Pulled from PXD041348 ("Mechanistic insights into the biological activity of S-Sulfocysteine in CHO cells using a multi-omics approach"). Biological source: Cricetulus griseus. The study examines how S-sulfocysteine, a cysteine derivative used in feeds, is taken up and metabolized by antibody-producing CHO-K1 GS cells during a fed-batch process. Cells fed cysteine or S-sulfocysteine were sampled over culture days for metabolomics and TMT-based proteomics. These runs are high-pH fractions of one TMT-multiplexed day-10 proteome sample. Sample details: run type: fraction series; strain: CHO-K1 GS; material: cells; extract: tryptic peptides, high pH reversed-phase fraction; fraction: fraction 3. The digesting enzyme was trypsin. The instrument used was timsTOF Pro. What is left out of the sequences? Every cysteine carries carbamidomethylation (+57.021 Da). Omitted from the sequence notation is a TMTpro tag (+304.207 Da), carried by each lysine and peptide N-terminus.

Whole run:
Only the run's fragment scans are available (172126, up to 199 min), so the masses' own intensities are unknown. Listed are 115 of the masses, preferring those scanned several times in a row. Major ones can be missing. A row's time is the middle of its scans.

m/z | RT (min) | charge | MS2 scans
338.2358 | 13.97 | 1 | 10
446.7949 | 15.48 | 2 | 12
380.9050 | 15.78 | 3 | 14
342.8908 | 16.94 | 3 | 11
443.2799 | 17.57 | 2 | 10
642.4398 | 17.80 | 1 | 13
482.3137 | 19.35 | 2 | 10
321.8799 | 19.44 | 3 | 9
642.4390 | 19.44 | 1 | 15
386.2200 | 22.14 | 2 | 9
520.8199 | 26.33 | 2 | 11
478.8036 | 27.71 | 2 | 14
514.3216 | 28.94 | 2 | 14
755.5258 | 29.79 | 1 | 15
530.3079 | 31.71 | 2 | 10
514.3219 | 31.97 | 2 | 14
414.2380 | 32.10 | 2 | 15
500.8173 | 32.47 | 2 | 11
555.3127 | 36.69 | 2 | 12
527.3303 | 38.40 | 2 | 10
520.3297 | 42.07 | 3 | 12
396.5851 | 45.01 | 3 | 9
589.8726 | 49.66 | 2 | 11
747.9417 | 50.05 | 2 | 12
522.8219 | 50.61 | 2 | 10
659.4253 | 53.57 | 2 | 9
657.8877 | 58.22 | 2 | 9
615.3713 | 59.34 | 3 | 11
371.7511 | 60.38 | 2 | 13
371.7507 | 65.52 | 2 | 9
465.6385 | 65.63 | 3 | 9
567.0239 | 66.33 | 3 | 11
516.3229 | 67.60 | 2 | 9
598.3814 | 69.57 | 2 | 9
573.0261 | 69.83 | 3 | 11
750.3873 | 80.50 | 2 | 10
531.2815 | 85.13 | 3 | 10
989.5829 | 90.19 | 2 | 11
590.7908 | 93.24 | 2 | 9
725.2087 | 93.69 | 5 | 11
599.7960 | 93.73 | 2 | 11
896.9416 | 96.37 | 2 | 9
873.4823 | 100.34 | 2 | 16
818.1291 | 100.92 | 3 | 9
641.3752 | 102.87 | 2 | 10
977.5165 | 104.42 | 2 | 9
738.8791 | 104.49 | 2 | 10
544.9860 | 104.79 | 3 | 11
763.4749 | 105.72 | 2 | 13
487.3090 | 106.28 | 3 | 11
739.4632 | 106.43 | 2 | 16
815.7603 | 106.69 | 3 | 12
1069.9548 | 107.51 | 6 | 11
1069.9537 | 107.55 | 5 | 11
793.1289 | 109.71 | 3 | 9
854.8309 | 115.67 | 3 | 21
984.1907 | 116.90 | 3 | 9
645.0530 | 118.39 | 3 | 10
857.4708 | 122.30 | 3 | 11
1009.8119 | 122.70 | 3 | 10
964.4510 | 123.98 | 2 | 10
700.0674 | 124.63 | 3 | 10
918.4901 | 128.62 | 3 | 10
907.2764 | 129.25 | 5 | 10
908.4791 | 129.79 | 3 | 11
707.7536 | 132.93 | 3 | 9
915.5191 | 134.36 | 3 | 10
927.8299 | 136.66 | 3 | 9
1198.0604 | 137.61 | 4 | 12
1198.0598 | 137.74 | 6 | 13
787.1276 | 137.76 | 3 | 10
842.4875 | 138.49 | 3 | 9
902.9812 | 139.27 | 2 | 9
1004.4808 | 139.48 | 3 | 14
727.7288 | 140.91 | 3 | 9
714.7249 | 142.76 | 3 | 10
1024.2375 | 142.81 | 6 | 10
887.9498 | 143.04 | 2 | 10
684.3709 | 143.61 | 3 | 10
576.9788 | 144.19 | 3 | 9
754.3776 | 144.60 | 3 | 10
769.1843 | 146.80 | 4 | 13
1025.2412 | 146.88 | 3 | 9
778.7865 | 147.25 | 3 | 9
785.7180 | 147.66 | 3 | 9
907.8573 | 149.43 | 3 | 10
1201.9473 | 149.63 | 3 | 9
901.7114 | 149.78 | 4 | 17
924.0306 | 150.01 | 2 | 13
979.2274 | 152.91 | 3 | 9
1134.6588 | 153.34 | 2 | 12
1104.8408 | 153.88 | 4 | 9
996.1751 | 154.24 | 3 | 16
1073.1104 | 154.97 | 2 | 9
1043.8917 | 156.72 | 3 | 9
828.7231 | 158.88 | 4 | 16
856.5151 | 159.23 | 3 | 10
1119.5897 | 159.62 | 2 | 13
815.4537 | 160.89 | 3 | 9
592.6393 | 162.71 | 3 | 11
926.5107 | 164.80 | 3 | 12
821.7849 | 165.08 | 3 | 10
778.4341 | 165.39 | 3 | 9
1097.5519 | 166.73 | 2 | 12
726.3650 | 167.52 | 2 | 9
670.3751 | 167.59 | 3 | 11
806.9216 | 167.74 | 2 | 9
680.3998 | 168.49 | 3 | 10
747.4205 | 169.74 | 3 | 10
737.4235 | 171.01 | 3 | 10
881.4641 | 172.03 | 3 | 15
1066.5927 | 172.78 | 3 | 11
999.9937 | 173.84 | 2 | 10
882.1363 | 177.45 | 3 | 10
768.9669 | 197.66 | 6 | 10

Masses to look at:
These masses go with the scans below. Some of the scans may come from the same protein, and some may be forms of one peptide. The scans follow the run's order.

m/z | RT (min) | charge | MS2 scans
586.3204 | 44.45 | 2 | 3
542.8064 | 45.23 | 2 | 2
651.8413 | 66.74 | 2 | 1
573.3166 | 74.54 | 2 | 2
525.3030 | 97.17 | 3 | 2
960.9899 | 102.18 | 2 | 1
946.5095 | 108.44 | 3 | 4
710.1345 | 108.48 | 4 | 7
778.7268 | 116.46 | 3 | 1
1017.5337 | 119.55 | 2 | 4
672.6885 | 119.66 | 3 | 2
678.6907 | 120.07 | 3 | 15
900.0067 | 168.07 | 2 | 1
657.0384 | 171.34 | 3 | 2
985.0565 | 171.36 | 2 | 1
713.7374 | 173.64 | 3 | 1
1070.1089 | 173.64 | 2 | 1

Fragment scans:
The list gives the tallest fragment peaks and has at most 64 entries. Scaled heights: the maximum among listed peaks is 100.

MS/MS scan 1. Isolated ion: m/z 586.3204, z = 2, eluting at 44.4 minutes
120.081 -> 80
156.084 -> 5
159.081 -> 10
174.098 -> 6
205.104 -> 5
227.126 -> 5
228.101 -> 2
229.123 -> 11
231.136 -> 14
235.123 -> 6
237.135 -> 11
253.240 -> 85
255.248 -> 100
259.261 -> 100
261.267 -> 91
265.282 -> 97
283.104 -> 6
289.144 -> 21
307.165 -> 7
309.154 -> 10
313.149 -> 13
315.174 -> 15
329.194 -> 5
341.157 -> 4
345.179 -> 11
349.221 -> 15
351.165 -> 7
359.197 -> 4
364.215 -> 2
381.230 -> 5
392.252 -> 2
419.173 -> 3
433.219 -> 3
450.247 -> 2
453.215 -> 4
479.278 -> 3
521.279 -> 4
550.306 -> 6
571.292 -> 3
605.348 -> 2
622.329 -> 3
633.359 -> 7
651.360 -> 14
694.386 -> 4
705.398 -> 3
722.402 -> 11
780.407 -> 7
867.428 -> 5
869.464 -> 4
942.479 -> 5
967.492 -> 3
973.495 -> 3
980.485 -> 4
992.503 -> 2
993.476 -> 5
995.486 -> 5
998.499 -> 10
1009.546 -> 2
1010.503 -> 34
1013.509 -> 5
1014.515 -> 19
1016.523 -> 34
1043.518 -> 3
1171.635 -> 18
Explained peaks:
ion	m/z
immonium F	120.081
prec	1171.635
b4	651.360
b5	722.402
b4-H2O	633.359
y7	780.407
b3	550.306
b6	869.464
y4	521.279
b7-NH3	980.485
b2	479.278
y3-NH3	433.219
y5	622.329
y3	450.247
b1	392.252
Match: SSATAFQR (confidence 0.80) or something unlisted (confidence 0.20)
Protein: Microsomal glutathione S-transferase 1 (H671_8g19410, A0A061HWY0), if the peptide is right

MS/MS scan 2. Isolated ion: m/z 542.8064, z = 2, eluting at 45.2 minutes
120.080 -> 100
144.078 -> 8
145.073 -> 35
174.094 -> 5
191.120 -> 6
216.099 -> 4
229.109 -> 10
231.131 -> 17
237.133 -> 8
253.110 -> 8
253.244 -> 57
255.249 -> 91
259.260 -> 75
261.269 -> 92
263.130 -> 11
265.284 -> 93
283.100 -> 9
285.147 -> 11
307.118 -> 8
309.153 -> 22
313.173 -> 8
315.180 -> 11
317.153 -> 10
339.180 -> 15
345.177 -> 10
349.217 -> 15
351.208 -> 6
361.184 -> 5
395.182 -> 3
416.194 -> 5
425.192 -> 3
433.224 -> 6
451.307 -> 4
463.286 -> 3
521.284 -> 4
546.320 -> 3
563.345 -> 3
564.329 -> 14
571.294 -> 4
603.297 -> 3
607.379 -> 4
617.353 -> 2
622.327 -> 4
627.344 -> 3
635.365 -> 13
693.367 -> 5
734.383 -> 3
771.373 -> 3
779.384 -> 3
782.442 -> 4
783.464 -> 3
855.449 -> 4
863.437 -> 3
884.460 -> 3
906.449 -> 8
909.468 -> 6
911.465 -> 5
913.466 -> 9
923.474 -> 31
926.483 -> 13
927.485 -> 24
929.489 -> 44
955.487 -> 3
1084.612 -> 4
Explained peaks:
ion	m/z
immonium F	120.080
b3	564.329
b4	635.365
y3-NH3	433.224
y6	693.367
prec	1084.612
b5	782.442
y4	521.284
y5	622.327
b3-H2O	546.320
b2	463.286
b4-H2O	617.353
Match: SATAFQR (confidence 0.70) or something unlisted (confidence 0.30)
Protein: Microsomal glutathione S-transferase 1 (H671_8g19410, A0A061HWY0), if the peptide is right

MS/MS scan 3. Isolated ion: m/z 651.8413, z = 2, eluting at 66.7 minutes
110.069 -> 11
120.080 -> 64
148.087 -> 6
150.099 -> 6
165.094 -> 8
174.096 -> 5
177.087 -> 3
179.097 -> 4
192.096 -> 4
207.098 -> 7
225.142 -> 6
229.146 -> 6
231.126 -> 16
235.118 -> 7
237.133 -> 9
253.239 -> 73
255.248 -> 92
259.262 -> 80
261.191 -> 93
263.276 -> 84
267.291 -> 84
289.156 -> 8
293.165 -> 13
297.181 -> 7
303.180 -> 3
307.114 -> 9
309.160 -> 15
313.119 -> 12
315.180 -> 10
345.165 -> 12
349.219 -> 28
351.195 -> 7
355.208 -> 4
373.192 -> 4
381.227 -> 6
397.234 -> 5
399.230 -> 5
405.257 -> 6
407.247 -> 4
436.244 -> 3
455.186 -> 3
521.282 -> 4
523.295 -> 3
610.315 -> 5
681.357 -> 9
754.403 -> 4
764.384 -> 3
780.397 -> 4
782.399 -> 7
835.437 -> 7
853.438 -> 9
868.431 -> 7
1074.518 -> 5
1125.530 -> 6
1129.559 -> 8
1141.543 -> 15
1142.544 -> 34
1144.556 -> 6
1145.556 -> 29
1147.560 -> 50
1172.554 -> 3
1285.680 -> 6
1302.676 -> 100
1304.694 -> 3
Explained peaks:
ion	m/z
prec	1302.676
immonium F	120.080
b6	853.438
b4	681.357
b6-H2O	835.437
b5	782.399
b3	610.315
a5	754.403
y4	521.282
y7	780.397
b5-H2O	764.384
y2	303.180
b2	523.295
Match: MSSATAFQR (confidence 0.70) or something unlisted (confidence 0.30)
Protein: Microsomal glutathione S-transferase 1 (H671_8g19410, A0A061HWY0), if the peptide is right

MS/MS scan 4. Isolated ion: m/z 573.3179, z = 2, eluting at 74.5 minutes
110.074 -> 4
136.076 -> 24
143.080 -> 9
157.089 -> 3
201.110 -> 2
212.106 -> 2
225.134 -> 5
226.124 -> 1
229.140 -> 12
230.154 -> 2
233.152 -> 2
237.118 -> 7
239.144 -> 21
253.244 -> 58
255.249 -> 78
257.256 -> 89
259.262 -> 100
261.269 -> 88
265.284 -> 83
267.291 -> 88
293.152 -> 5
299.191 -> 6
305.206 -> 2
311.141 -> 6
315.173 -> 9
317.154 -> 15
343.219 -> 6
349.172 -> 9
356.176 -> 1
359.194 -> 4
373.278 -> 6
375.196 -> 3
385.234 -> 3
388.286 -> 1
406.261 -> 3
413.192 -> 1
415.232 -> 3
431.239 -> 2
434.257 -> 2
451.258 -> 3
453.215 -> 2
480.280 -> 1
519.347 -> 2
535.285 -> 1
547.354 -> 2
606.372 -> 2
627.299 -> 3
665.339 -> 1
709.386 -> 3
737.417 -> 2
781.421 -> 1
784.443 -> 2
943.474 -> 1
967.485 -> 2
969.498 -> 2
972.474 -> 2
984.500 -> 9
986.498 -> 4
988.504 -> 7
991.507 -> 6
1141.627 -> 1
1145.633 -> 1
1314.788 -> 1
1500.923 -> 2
Explained peaks: -
Match: unassigned

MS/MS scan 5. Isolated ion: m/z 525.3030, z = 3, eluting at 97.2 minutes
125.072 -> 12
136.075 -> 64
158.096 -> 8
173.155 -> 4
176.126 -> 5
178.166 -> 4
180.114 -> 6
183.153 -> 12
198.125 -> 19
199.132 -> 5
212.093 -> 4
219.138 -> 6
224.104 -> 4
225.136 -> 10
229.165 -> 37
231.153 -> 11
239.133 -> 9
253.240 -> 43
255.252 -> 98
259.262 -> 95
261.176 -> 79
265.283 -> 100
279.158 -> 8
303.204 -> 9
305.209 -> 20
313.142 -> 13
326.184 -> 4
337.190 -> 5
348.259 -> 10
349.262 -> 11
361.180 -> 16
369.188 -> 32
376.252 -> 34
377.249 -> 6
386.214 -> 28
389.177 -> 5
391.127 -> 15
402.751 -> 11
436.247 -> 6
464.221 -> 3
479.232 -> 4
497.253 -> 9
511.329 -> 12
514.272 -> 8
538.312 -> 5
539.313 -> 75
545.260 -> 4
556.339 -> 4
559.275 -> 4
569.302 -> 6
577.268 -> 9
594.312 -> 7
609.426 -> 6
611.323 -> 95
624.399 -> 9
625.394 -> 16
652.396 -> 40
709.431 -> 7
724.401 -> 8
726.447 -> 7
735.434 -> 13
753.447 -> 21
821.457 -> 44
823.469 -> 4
Explained peaks:
ion	m/z
y5	611.323
b2	539.313
immonium Y	136.075
y7	821.457
b3	652.396
b1	376.252
y3-NH3	369.188
y3	386.214
b4	753.447
b4-H2O	735.434
a1	348.259
a3	624.399
y6	724.401
y4	514.272
Match: AYLTPLPQPNR (confidence 0.99)
Protein: Microsomal glutathione S-transferase 1 (H671_8g19410, A0A061HWY0)

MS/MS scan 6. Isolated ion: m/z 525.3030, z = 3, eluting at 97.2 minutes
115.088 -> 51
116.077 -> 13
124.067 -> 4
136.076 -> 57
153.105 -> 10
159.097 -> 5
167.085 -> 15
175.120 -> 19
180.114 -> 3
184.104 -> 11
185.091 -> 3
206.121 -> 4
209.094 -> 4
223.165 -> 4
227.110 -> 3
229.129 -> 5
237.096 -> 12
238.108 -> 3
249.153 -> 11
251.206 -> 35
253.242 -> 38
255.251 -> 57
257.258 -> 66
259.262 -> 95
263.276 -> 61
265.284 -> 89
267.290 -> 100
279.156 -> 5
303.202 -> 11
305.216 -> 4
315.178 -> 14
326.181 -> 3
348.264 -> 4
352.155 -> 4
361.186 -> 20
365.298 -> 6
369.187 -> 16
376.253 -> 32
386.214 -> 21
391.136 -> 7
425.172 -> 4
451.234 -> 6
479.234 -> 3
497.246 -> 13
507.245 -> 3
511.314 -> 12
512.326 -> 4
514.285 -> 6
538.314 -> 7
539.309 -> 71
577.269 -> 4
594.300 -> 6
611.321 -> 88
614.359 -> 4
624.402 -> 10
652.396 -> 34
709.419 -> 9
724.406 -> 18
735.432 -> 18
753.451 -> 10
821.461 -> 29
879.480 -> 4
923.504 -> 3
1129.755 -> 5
The same precursor as scan 5 and at about the same time. Shared peaks include scan 5's b1, b2, b3, b4, y3, y5, y6 and y7.
Explained peaks:
ion	m/z
y5	611.321
b2	539.309
immonium Y	136.076
b3	652.396
b1	376.253
y7	821.461
y3	386.214
y1	175.120
b4-H2O	735.432
y6	724.406
y3-NH3	369.187
y4-NH3	497.246
a2	511.314
b4	753.451
a3	624.402
y5-NH3	594.300
intact tag	305.216
Match: AYLTPLPQPNR (confidence 0.99)
Protein: Microsomal glutathione S-transferase 1 (H671_8g19410, A0A061HWY0)

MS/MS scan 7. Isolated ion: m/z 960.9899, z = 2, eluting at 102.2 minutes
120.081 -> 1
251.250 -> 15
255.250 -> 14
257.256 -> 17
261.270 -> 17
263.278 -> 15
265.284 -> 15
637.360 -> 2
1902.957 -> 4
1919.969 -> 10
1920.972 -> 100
Explained peaks:
ion	m/z
prec	1920.972
b3	637.360
immonium F	120.081
Match: FANPEDCAGFGK (confidence 0.60) or something unlisted (confidence 0.40)
Protein: Microsomal glutathione S-transferase 1 (H671_8g19410, A0A061HWY0), if the peptide is right

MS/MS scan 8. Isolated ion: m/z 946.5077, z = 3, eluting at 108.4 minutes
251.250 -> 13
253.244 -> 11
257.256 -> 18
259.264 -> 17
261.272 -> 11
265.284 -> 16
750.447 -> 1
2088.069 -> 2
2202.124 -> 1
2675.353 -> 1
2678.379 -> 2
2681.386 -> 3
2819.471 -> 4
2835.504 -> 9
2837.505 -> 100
Explained peaks:
ion	m/z
prec	2837.505
y14	2088.069
b15	2202.124
b4	750.447
Match: IFANPEDCAGFGKGENAK (confidence 0.60) or something unlisted (confidence 0.40)
Protein: Microsomal glutathione S-transferase 1 (H671_8g19410, A0A061HWY0), if the peptide is right

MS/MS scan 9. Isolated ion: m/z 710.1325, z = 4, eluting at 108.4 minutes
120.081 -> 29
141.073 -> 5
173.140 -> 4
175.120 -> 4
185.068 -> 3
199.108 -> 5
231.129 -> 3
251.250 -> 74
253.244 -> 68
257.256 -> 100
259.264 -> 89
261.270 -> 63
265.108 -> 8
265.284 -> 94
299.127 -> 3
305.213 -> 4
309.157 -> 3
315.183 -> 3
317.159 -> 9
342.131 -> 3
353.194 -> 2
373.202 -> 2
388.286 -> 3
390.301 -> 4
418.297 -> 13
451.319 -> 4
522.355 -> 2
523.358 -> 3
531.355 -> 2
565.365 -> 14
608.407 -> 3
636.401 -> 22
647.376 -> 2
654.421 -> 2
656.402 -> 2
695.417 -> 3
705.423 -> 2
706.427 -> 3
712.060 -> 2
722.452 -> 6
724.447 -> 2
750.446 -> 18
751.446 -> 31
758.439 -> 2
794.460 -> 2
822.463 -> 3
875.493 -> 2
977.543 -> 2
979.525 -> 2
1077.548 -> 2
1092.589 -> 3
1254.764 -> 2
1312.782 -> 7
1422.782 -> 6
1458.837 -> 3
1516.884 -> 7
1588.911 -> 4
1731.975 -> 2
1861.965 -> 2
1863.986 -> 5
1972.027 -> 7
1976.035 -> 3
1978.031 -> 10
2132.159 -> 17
Explained peaks:
ion	m/z
immonium F	120.081
b3	636.401
b4	750.446
b2	565.365
b1	418.297
a4	722.452
a1	390.301
intact tag	305.213
y1	451.319
y5	822.463
a3	608.407
y6	1254.764
y2	522.355
y12	1861.965
y9²⁺	758.439
Match: IFANPEDCAGFGKGENAK (confidence 0.90)
Protein: Microsomal glutathione S-transferase 1 (H671_8g19410, A0A061HWY0)

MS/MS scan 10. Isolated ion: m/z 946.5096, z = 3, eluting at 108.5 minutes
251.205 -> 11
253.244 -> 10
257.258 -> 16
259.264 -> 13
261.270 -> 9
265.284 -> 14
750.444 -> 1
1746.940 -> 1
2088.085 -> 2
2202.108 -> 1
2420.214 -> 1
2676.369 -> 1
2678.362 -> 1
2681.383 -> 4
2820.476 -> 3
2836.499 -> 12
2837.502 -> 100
Explained peaks:
ion	m/z
prec	2837.502
y17	2420.214
y11	1746.940
b4	750.444
b15	2202.108
Match: IFANPEDCAGFGKGENAK (confidence 0.60) or something unlisted (confidence 0.40)
Protein: Microsomal glutathione S-transferase 1 (H671_8g19410, A0A061HWY0), if the peptide is right

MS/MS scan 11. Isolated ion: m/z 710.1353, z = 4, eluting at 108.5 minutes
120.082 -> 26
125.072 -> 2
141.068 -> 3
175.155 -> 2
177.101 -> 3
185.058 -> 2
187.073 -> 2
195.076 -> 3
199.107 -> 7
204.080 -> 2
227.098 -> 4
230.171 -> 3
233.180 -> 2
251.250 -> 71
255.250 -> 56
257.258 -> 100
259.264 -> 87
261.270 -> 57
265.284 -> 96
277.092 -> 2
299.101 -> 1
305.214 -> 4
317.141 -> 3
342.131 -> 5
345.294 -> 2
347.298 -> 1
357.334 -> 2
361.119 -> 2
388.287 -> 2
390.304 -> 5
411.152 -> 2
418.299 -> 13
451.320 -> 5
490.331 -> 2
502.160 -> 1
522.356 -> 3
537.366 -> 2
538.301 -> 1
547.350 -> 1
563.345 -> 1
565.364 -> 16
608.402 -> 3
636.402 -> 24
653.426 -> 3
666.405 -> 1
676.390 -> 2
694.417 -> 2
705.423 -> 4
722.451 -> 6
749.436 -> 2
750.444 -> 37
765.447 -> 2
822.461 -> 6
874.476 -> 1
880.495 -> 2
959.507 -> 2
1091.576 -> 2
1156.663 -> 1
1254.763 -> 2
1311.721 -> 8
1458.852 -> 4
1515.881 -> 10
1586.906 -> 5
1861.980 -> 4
The same precursor as scan 9 and at about the same time. The peaks in common include that scan's b2, b3, b4, y1, y2, y5, y6 and y12.
Explained peaks:
ion	m/z
b4	750.444
immonium F	120.082
b3	636.402
b2	565.364
b1	418.299
y9	1515.881
y5	822.461
a4	722.451
y1	451.320
y10	1586.906
internal PED	342.131
a1	390.304
y12	1861.980
y8	1458.852
intact tag	305.214
y2	522.356
a3	608.402
b7	1091.576
a2	537.366
y9-H2O²⁺	749.436
b6-NH3	959.507
internal GKGE	676.390
internal GFGK	694.417
y4	765.447
y6	1254.763
b2-H2O	547.350
internal PEDC	502.160
Match: IFANPEDCAGFGKGENAK (confidence 0.99)
Protein: Microsomal glutathione S-transferase 1 (H671_8g19410, A0A061HWY0)

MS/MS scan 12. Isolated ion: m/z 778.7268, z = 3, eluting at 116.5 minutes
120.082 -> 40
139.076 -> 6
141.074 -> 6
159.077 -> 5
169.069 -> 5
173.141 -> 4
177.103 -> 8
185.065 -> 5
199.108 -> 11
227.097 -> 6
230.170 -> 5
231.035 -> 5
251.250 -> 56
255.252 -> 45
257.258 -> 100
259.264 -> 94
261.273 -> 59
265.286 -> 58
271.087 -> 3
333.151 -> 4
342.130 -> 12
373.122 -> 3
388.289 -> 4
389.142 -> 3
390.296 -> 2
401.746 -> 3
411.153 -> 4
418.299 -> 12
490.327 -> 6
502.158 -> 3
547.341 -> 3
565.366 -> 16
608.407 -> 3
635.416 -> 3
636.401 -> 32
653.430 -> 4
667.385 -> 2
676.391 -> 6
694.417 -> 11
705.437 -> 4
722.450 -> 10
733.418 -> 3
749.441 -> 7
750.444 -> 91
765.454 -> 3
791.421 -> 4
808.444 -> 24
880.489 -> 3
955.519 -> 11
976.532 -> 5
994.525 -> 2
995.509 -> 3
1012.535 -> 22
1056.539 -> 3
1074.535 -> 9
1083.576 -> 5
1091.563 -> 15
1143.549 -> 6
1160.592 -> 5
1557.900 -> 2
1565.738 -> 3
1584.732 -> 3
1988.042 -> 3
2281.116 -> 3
Compared with scan 9, this peptide measures about 503.34 Da lighter. The peaks in common include that scan's b1, b2, b3 and b4.
Explained peaks:
ion	m/z
b4	750.444
immonium F	120.082
b3	636.401
y5	808.444
y7	1012.535
b2	565.366
b7	1091.563
b1	418.299
internal PED	342.130
y6	955.519
internal GFGK	694.417
a4	722.450
b7-NH3	1074.535
internal GKGE	676.391
b6	976.532
y8	1083.576
y5-NH3	791.421
y7-NH3	995.509
b12-H2O	1565.738
internal PEDC	502.158
a3	608.407
b4-NH3	733.418
y12	1584.732
a1	390.296
y7-H2O	994.525
Match: IFANPEDCAGFGKGEN (confidence 0.99)
Protein: Microsomal glutathione S-transferase 1 (H671_8g19410, A0A061HWY0)

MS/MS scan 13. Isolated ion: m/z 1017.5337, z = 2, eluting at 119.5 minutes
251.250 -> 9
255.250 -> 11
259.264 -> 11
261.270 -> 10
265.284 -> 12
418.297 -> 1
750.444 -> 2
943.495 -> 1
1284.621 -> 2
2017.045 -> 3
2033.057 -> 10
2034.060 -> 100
Against scan 12, the neutral mass is about 300.11 Da lighter. The peaks in common include scan 12's b1 and b4. Shifted by that mass: that scan's y12 to 1284.621 (y9 here).
Explained peaks:
ion	m/z
prec	2034.060
b4	750.444
y9	1284.621
b1	418.297
y6	943.495
Match: IFANPEDCAGFGK (confidence 0.90)
Protein: Microsomal glutathione S-transferase 1 (H671_8g19410, A0A061HWY0)

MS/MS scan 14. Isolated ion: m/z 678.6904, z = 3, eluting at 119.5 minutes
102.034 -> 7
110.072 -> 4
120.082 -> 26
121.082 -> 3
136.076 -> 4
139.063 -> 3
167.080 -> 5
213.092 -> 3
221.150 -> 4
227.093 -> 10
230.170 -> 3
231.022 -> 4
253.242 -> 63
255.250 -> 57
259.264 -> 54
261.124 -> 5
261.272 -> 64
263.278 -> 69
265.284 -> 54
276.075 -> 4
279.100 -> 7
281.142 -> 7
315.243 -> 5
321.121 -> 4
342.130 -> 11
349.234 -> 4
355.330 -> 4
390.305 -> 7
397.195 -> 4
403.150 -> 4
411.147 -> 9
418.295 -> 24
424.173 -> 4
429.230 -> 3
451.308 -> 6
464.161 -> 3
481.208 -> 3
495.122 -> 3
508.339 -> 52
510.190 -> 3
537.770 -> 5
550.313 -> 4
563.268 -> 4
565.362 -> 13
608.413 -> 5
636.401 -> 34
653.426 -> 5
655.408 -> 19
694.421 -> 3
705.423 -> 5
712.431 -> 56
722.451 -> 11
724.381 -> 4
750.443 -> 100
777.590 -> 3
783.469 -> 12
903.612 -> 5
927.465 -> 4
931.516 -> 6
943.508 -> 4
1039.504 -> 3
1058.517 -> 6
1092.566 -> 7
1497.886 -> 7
The same neutral mass as scan 13, in a different charge state and at about the same time. The peaks in common include that scan's b1, b4 and y6.
Explained peaks:
ion	m/z
b4	750.443
y4	712.431
y2	508.339
b3	636.401
immonium F	120.082
b1	418.295
y3	655.408
b2	565.362
y5	783.469
a4	722.451
internal PED	342.130
a1	390.305
y7	1058.517
a3	608.413
y6	943.508
y4-H2O	694.421
Match: IFANPEDCAGFGK (confidence 0.99)
Protein: Microsomal glutathione S-transferase 1 (H671_8g19410, A0A061HWY0)

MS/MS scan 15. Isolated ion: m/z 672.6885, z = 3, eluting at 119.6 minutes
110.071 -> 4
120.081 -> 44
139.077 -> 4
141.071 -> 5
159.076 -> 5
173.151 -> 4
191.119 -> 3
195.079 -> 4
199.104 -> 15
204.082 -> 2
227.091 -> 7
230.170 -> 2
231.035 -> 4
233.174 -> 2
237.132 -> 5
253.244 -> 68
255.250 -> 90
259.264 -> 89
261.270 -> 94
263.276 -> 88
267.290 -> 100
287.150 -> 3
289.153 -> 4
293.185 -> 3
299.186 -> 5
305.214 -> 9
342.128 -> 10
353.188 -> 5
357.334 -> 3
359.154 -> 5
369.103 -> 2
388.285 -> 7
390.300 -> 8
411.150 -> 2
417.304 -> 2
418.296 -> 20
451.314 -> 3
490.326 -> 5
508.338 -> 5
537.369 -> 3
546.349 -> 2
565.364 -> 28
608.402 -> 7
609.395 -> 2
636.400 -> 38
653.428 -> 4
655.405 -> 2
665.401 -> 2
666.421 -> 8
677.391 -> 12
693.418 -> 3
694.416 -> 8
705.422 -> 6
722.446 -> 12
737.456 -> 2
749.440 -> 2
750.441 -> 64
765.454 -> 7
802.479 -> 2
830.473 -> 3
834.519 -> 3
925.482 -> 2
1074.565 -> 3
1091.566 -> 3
Explained peaks: -
Match: none found

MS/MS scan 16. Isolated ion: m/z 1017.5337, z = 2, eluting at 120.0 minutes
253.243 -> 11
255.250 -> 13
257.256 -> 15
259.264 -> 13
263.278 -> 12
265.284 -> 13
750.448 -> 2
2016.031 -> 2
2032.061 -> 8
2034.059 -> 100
Explained peaks:
ion	m/z
prec	2034.059
b4	750.448
Match: IFANPEDCAGFGK (confidence 0.60) or something unlisted (confidence 0.40)
Protein: Microsomal glutathione S-transferase 1 (H671_8g19410, A0A061HWY0), if the peptide is right

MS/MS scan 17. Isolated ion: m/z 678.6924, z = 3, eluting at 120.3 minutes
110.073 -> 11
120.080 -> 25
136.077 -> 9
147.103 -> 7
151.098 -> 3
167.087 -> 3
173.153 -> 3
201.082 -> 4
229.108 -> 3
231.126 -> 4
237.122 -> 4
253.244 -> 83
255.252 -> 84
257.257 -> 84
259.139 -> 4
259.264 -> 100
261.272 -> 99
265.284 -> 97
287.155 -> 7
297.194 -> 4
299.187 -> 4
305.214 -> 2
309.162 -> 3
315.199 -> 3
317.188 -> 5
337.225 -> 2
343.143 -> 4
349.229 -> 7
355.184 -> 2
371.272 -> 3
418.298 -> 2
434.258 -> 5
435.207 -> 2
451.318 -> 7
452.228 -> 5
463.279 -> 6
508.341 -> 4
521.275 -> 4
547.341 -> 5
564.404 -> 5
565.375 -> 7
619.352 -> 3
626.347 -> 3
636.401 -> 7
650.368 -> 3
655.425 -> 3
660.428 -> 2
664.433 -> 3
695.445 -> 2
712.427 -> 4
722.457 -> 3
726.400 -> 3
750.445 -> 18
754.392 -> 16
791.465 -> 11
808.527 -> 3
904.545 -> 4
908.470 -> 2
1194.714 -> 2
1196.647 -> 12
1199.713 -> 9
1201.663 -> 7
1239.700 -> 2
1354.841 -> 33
Same precursor as scan 14. Shared peaks include scan 14's b1, b3, b4, y2 and y4.
Explained peaks:
ion	m/z
immonium F	120.080
b4	750.445
y1	451.318
b3	636.401
y4	712.427
y2	508.341
b1	418.298
intact tag	305.214
Match: IFANPEDCAGFGK (confidence 0.90)
Protein: Microsomal glutathione S-transferase 1 (H671_8g19410, A0A061HWY0)

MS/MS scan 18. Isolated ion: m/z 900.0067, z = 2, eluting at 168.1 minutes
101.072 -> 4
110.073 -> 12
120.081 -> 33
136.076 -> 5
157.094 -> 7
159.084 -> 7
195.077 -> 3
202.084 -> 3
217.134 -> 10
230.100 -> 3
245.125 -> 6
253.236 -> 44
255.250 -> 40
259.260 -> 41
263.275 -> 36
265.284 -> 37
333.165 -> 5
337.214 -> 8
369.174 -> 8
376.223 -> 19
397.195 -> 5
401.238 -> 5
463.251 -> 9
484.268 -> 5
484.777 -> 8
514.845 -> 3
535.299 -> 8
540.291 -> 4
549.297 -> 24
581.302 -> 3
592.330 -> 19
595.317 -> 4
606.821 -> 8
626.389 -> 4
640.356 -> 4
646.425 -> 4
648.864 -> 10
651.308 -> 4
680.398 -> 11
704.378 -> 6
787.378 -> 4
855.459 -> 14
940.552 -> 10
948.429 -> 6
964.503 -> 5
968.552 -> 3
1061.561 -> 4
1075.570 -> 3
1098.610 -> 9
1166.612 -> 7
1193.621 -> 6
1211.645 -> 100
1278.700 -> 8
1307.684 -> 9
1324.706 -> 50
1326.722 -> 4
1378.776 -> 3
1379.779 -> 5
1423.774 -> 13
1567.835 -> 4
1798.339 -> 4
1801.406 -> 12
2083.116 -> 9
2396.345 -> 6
Explained peaks:
ion	m/z
b8	1211.645
b9	1324.706
immonium F	120.081
b7²⁺	549.297
y3	376.223
b5	855.459
b10	1423.774
immonium H	110.073
a6	940.552
b9-NH3	1307.684
b6²⁺	484.777
b8-H2O	1193.621
b3	626.389
b7-H2O²⁺	540.291
b6	968.552
Match: AHLNDIENIVPFL (confidence 0.95)
Protein: Microsomal glutathione S-transferase 1 (H671_8g19410, A0A061HWY0)

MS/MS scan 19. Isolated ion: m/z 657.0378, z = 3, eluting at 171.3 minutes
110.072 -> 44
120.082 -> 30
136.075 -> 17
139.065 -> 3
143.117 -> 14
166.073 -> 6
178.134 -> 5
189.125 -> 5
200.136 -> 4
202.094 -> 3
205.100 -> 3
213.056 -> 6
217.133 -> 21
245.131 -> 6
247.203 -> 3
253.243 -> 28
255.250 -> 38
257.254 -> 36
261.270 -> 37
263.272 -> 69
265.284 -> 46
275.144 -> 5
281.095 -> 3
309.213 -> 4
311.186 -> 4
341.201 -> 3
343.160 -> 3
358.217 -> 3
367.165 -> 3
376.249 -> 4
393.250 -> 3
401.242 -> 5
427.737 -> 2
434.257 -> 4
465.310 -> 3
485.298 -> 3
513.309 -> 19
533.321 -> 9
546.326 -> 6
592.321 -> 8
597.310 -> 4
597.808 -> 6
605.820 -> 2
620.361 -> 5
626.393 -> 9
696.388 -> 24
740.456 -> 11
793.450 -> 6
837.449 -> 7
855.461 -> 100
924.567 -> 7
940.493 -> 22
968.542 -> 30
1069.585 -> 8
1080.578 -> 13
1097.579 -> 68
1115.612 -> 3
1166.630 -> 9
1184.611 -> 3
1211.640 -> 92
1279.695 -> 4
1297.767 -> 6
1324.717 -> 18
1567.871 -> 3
Compared with scan 18, the neutral mass is about 170.09 Da heavier. The peaks in common include scan 18's b3, b5, b6, b8 and b9. Shifted by that mass: scan 18's y3 to 546.326 (y5 here).
Explained peaks:
ion	m/z
b5	855.461
b8	1211.640
b7	1097.579
immonium H	110.072
immonium F	120.082
b6	968.542
b2	513.309
b9	1324.717
b7-NH3	1080.578
b3	626.393
b5-H2O	837.449
b8-NH3²⁺	597.808
y5	546.326
y2	189.125
b1	376.249
b8-H2O²⁺	597.310
internal LND	343.160
Match: AHLNDIENIVPFLGI (confidence 0.99)
Protein: Microsomal glutathione S-transferase 1 (H671_8g19410, A0A061HWY0)

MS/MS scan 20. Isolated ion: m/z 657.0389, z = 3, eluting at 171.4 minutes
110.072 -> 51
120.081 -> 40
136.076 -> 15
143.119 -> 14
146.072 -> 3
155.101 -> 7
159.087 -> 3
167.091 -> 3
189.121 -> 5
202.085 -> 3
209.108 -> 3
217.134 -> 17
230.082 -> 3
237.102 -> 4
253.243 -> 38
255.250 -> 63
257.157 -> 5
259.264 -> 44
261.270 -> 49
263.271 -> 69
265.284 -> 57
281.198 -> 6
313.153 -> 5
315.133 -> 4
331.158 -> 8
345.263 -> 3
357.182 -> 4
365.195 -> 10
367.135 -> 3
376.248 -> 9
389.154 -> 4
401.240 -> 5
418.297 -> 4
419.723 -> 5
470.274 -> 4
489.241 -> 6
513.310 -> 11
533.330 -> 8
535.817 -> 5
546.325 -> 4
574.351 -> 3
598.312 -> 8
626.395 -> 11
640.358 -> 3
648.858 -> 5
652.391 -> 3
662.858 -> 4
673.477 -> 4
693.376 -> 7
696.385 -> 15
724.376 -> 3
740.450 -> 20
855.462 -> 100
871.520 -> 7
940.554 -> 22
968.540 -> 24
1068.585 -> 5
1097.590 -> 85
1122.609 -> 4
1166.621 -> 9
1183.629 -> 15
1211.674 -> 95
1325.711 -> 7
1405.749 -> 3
The same precursor as scan 19 and at about the same time. The peaks in common include that scan's b1, b2, b3, b5, b6, b7, y2 and y5.
Explained peaks:
ion	m/z
b5	855.462
y11-H2O	1211.674
b7	1097.590
immonium H	110.072
immonium F	120.081
b6	968.540
b4	740.450
b2	513.310
b3	626.395
b1	376.248
y12-H2O	1325.711
b5-NH3²⁺	419.723
y2	189.121
b2²⁺	257.157
y5	546.325
b9²⁺	662.858
b10-H2O	1405.749
Match: AHLNDIENIVPFLGI (confidence 0.99)
Protein: Microsomal glutathione S-transferase 1 (H671_8g19410, A0A061HWY0)

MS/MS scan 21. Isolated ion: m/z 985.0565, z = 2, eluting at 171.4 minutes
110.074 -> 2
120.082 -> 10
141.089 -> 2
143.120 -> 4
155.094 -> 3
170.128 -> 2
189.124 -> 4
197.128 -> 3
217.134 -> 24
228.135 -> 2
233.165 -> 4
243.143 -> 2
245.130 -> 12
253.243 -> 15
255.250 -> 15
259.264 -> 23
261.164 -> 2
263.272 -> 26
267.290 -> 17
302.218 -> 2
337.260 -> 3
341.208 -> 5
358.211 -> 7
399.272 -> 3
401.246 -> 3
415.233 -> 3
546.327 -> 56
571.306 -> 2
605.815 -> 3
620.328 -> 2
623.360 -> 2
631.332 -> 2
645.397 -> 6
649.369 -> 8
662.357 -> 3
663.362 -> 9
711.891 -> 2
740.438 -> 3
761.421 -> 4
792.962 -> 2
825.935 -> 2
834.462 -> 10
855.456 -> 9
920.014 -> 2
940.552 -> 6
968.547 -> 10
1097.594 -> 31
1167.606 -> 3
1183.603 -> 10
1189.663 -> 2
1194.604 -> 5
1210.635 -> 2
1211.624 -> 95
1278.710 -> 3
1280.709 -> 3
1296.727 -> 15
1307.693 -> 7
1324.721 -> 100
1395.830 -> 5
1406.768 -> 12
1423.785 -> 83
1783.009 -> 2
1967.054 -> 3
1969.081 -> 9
Same neutral mass as scan 20, in a different charge state and at about the same time. Shared peaks include that scan's b4, b5, b6, b7, y2 and y5.
Explained peaks:
ion	m/z
b9	1324.721
b8	1211.624
b10	1423.785
y5	546.327
b7	1097.594
internal PF-CO	217.134
a9	1296.727
internal PF	245.130
b10-NH3	1406.768
immonium F	120.082
b12²⁺	834.462
b6	968.547
b5	855.456
internal PFL	358.211
b9-NH3	1307.693
y6	645.397
a6	940.552
b8-NH3	1194.604
y2	189.124
internal VP	197.128
internal PFLG	415.233
b4	740.438
immonium H	110.074
internal LN	228.135
b12-NH3²⁺	825.935
Match: AHLNDIENIVPFLGI (confidence 0.99)
Protein: Microsomal glutathione S-transferase 1 (H671_8g19410, A0A061HWY0)

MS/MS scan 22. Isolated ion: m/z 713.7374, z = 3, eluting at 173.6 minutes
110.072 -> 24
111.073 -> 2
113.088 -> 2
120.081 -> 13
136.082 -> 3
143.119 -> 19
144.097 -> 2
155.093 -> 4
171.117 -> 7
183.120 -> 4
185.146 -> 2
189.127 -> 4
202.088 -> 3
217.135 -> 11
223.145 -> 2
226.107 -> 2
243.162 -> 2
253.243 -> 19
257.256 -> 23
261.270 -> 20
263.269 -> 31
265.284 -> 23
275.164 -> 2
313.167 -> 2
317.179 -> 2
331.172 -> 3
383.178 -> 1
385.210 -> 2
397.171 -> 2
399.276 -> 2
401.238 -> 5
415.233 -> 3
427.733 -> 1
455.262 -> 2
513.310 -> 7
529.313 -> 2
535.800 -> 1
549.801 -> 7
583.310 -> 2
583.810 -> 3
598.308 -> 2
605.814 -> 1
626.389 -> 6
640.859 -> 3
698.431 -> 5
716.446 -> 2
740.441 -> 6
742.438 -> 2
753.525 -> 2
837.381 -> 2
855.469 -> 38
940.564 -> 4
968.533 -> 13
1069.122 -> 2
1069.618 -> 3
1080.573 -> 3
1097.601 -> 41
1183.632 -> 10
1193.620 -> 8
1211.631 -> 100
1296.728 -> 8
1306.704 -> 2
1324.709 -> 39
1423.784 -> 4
Against scan 21, this peptide measures about 170.09 Da heavier. The peaks in common include that scan's b4, b5, b6, b7, b8, b9, b10 and y2.
Explained peaks:
ion	m/z
b8	1211.631
b7	1097.601
b9	1324.709
b5	855.469
immonium H	110.072
immonium F	120.081
b6	968.533
a8	1183.632
b8-H2O	1193.620
a9	1296.728
b2	513.310
b4	740.441
b3	626.389
y2	189.127
b10	1423.784
b7-NH3	1080.573
internal PFLG	415.233
b9-H2O	1306.704
y7	716.446
Match: AHLNDIENIVPFLGIGL (confidence 0.99)
Protein: Microsomal glutathione S-transferase 1 (H671_8g19410, A0A061HWY0)

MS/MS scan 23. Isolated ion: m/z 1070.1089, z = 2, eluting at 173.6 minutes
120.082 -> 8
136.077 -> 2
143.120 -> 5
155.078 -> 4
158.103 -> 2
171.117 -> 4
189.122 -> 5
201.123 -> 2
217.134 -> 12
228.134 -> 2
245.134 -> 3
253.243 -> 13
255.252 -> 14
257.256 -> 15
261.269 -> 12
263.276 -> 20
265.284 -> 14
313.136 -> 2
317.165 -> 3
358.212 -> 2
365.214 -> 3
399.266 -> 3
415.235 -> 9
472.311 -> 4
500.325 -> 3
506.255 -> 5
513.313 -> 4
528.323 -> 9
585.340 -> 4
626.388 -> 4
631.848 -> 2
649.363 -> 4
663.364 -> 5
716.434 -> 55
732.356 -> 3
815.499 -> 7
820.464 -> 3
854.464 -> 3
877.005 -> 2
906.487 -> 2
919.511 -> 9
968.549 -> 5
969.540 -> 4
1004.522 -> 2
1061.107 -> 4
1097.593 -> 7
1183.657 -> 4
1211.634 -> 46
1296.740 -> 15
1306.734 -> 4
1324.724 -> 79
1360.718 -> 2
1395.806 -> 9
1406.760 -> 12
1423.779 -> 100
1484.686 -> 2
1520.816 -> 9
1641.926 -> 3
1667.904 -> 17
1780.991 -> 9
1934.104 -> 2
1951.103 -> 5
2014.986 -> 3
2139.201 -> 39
Same neutral mass as scan 22, at another charge and at about the same time. Recurring here: scan 22's b3, b6, b7, b8, b9, b10, y2 and y7.
Explained peaks:
ion	m/z
b10	1423.779
b9	1324.724
y7	716.434
b8	1211.634
prec	2139.201
b12	1667.904
b10-NH3	1406.760
b14²⁺	919.511
b13	1780.991
internal PFLG	415.235
b11	1520.816
immonium F	120.082
y8	815.499
b7	1097.593
b15	1951.103
y2	189.122
b6	968.549
internal PFLGIG	585.340
b2	513.313
y5	472.311
prec-H2O²⁺	1061.107
b3	626.388
internal PFL	358.212
internal LN	228.134
b15-NH3	1934.104
Match: AHLNDIENIVPFLGIGL (confidence 0.99)
Protein: Microsomal glutathione S-transferase 1 (H671_8g19410, A0A061HWY0)

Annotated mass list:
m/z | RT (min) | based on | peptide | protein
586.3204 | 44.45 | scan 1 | SSATAFQR (uncertain) | Microsomal glutathione S-transferase 1 (A0A061HWY0), if the peptide is right
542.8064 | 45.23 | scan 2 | SATAFQR (uncertain) | Microsomal glutathione S-transferase 1 (A0A061HWY0), if the peptide is right
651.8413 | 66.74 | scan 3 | MSSATAFQR (uncertain) | Microsomal glutathione S-transferase 1 (A0A061HWY0), if the peptide is right
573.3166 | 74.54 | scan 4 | unassigned | -
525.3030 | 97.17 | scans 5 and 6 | AYLTPLPQPNR | Microsomal glutathione S-transferase 1 (A0A061HWY0)
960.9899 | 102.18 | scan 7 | FANPEDCAGFGK (uncertain) | Microsomal glutathione S-transferase 1 (A0A061HWY0), if the peptide is right
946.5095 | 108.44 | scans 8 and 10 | IFANPEDCAGFGKGENAK (uncertain) | Microsomal glutathione S-transferase 1 (A0A061HWY0), if the peptide is right
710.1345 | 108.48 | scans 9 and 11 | IFANPEDCAGFGKGENAK | Microsomal glutathione S-transferase 1 (A0A061HWY0)
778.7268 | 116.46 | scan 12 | IFANPEDCAGFGKGEN | Microsomal glutathione S-transferase 1 (A0A061HWY0)
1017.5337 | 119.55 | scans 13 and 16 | IFANPEDCAGFGK | Microsomal glutathione S-transferase 1 (A0A061HWY0)
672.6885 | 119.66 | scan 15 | unassigned | -
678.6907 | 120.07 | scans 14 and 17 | IFANPEDCAGFGK | Microsomal glutathione S-transferase 1 (A0A061HWY0)
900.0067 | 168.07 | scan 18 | AHLNDIENIVPFL | Microsomal glutathione S-transferase 1 (A0A061HWY0)
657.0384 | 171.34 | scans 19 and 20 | AHLNDIENIVPFLGI | Microsomal glutathione S-transferase 1 (A0A061HWY0)
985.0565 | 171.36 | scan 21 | AHLNDIENIVPFLGI | Microsomal glutathione S-transferase 1 (A0A061HWY0)
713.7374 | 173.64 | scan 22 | AHLNDIENIVPFLGIGL | Microsomal glutathione S-transferase 1 (A0A061HWY0)
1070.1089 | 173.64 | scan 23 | AHLNDIENIVPFLGIGL | Microsomal glutathione S-transferase 1 (A0A061HWY0)

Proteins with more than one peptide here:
- Scans 5, 6, 9, 11, 12, 13, 14, 17, 18, 19, 20, 21, 22 and 23: 7 peptides of Microsomal glutathione S-transferase 1 (H671_8g19410, A0A061HWY0). These scans cover residues 134-151, 166-182 and 211-221 of its 246 residues. Scans 1, 2, 3, 7, 8, 10 and 16 may belong here too.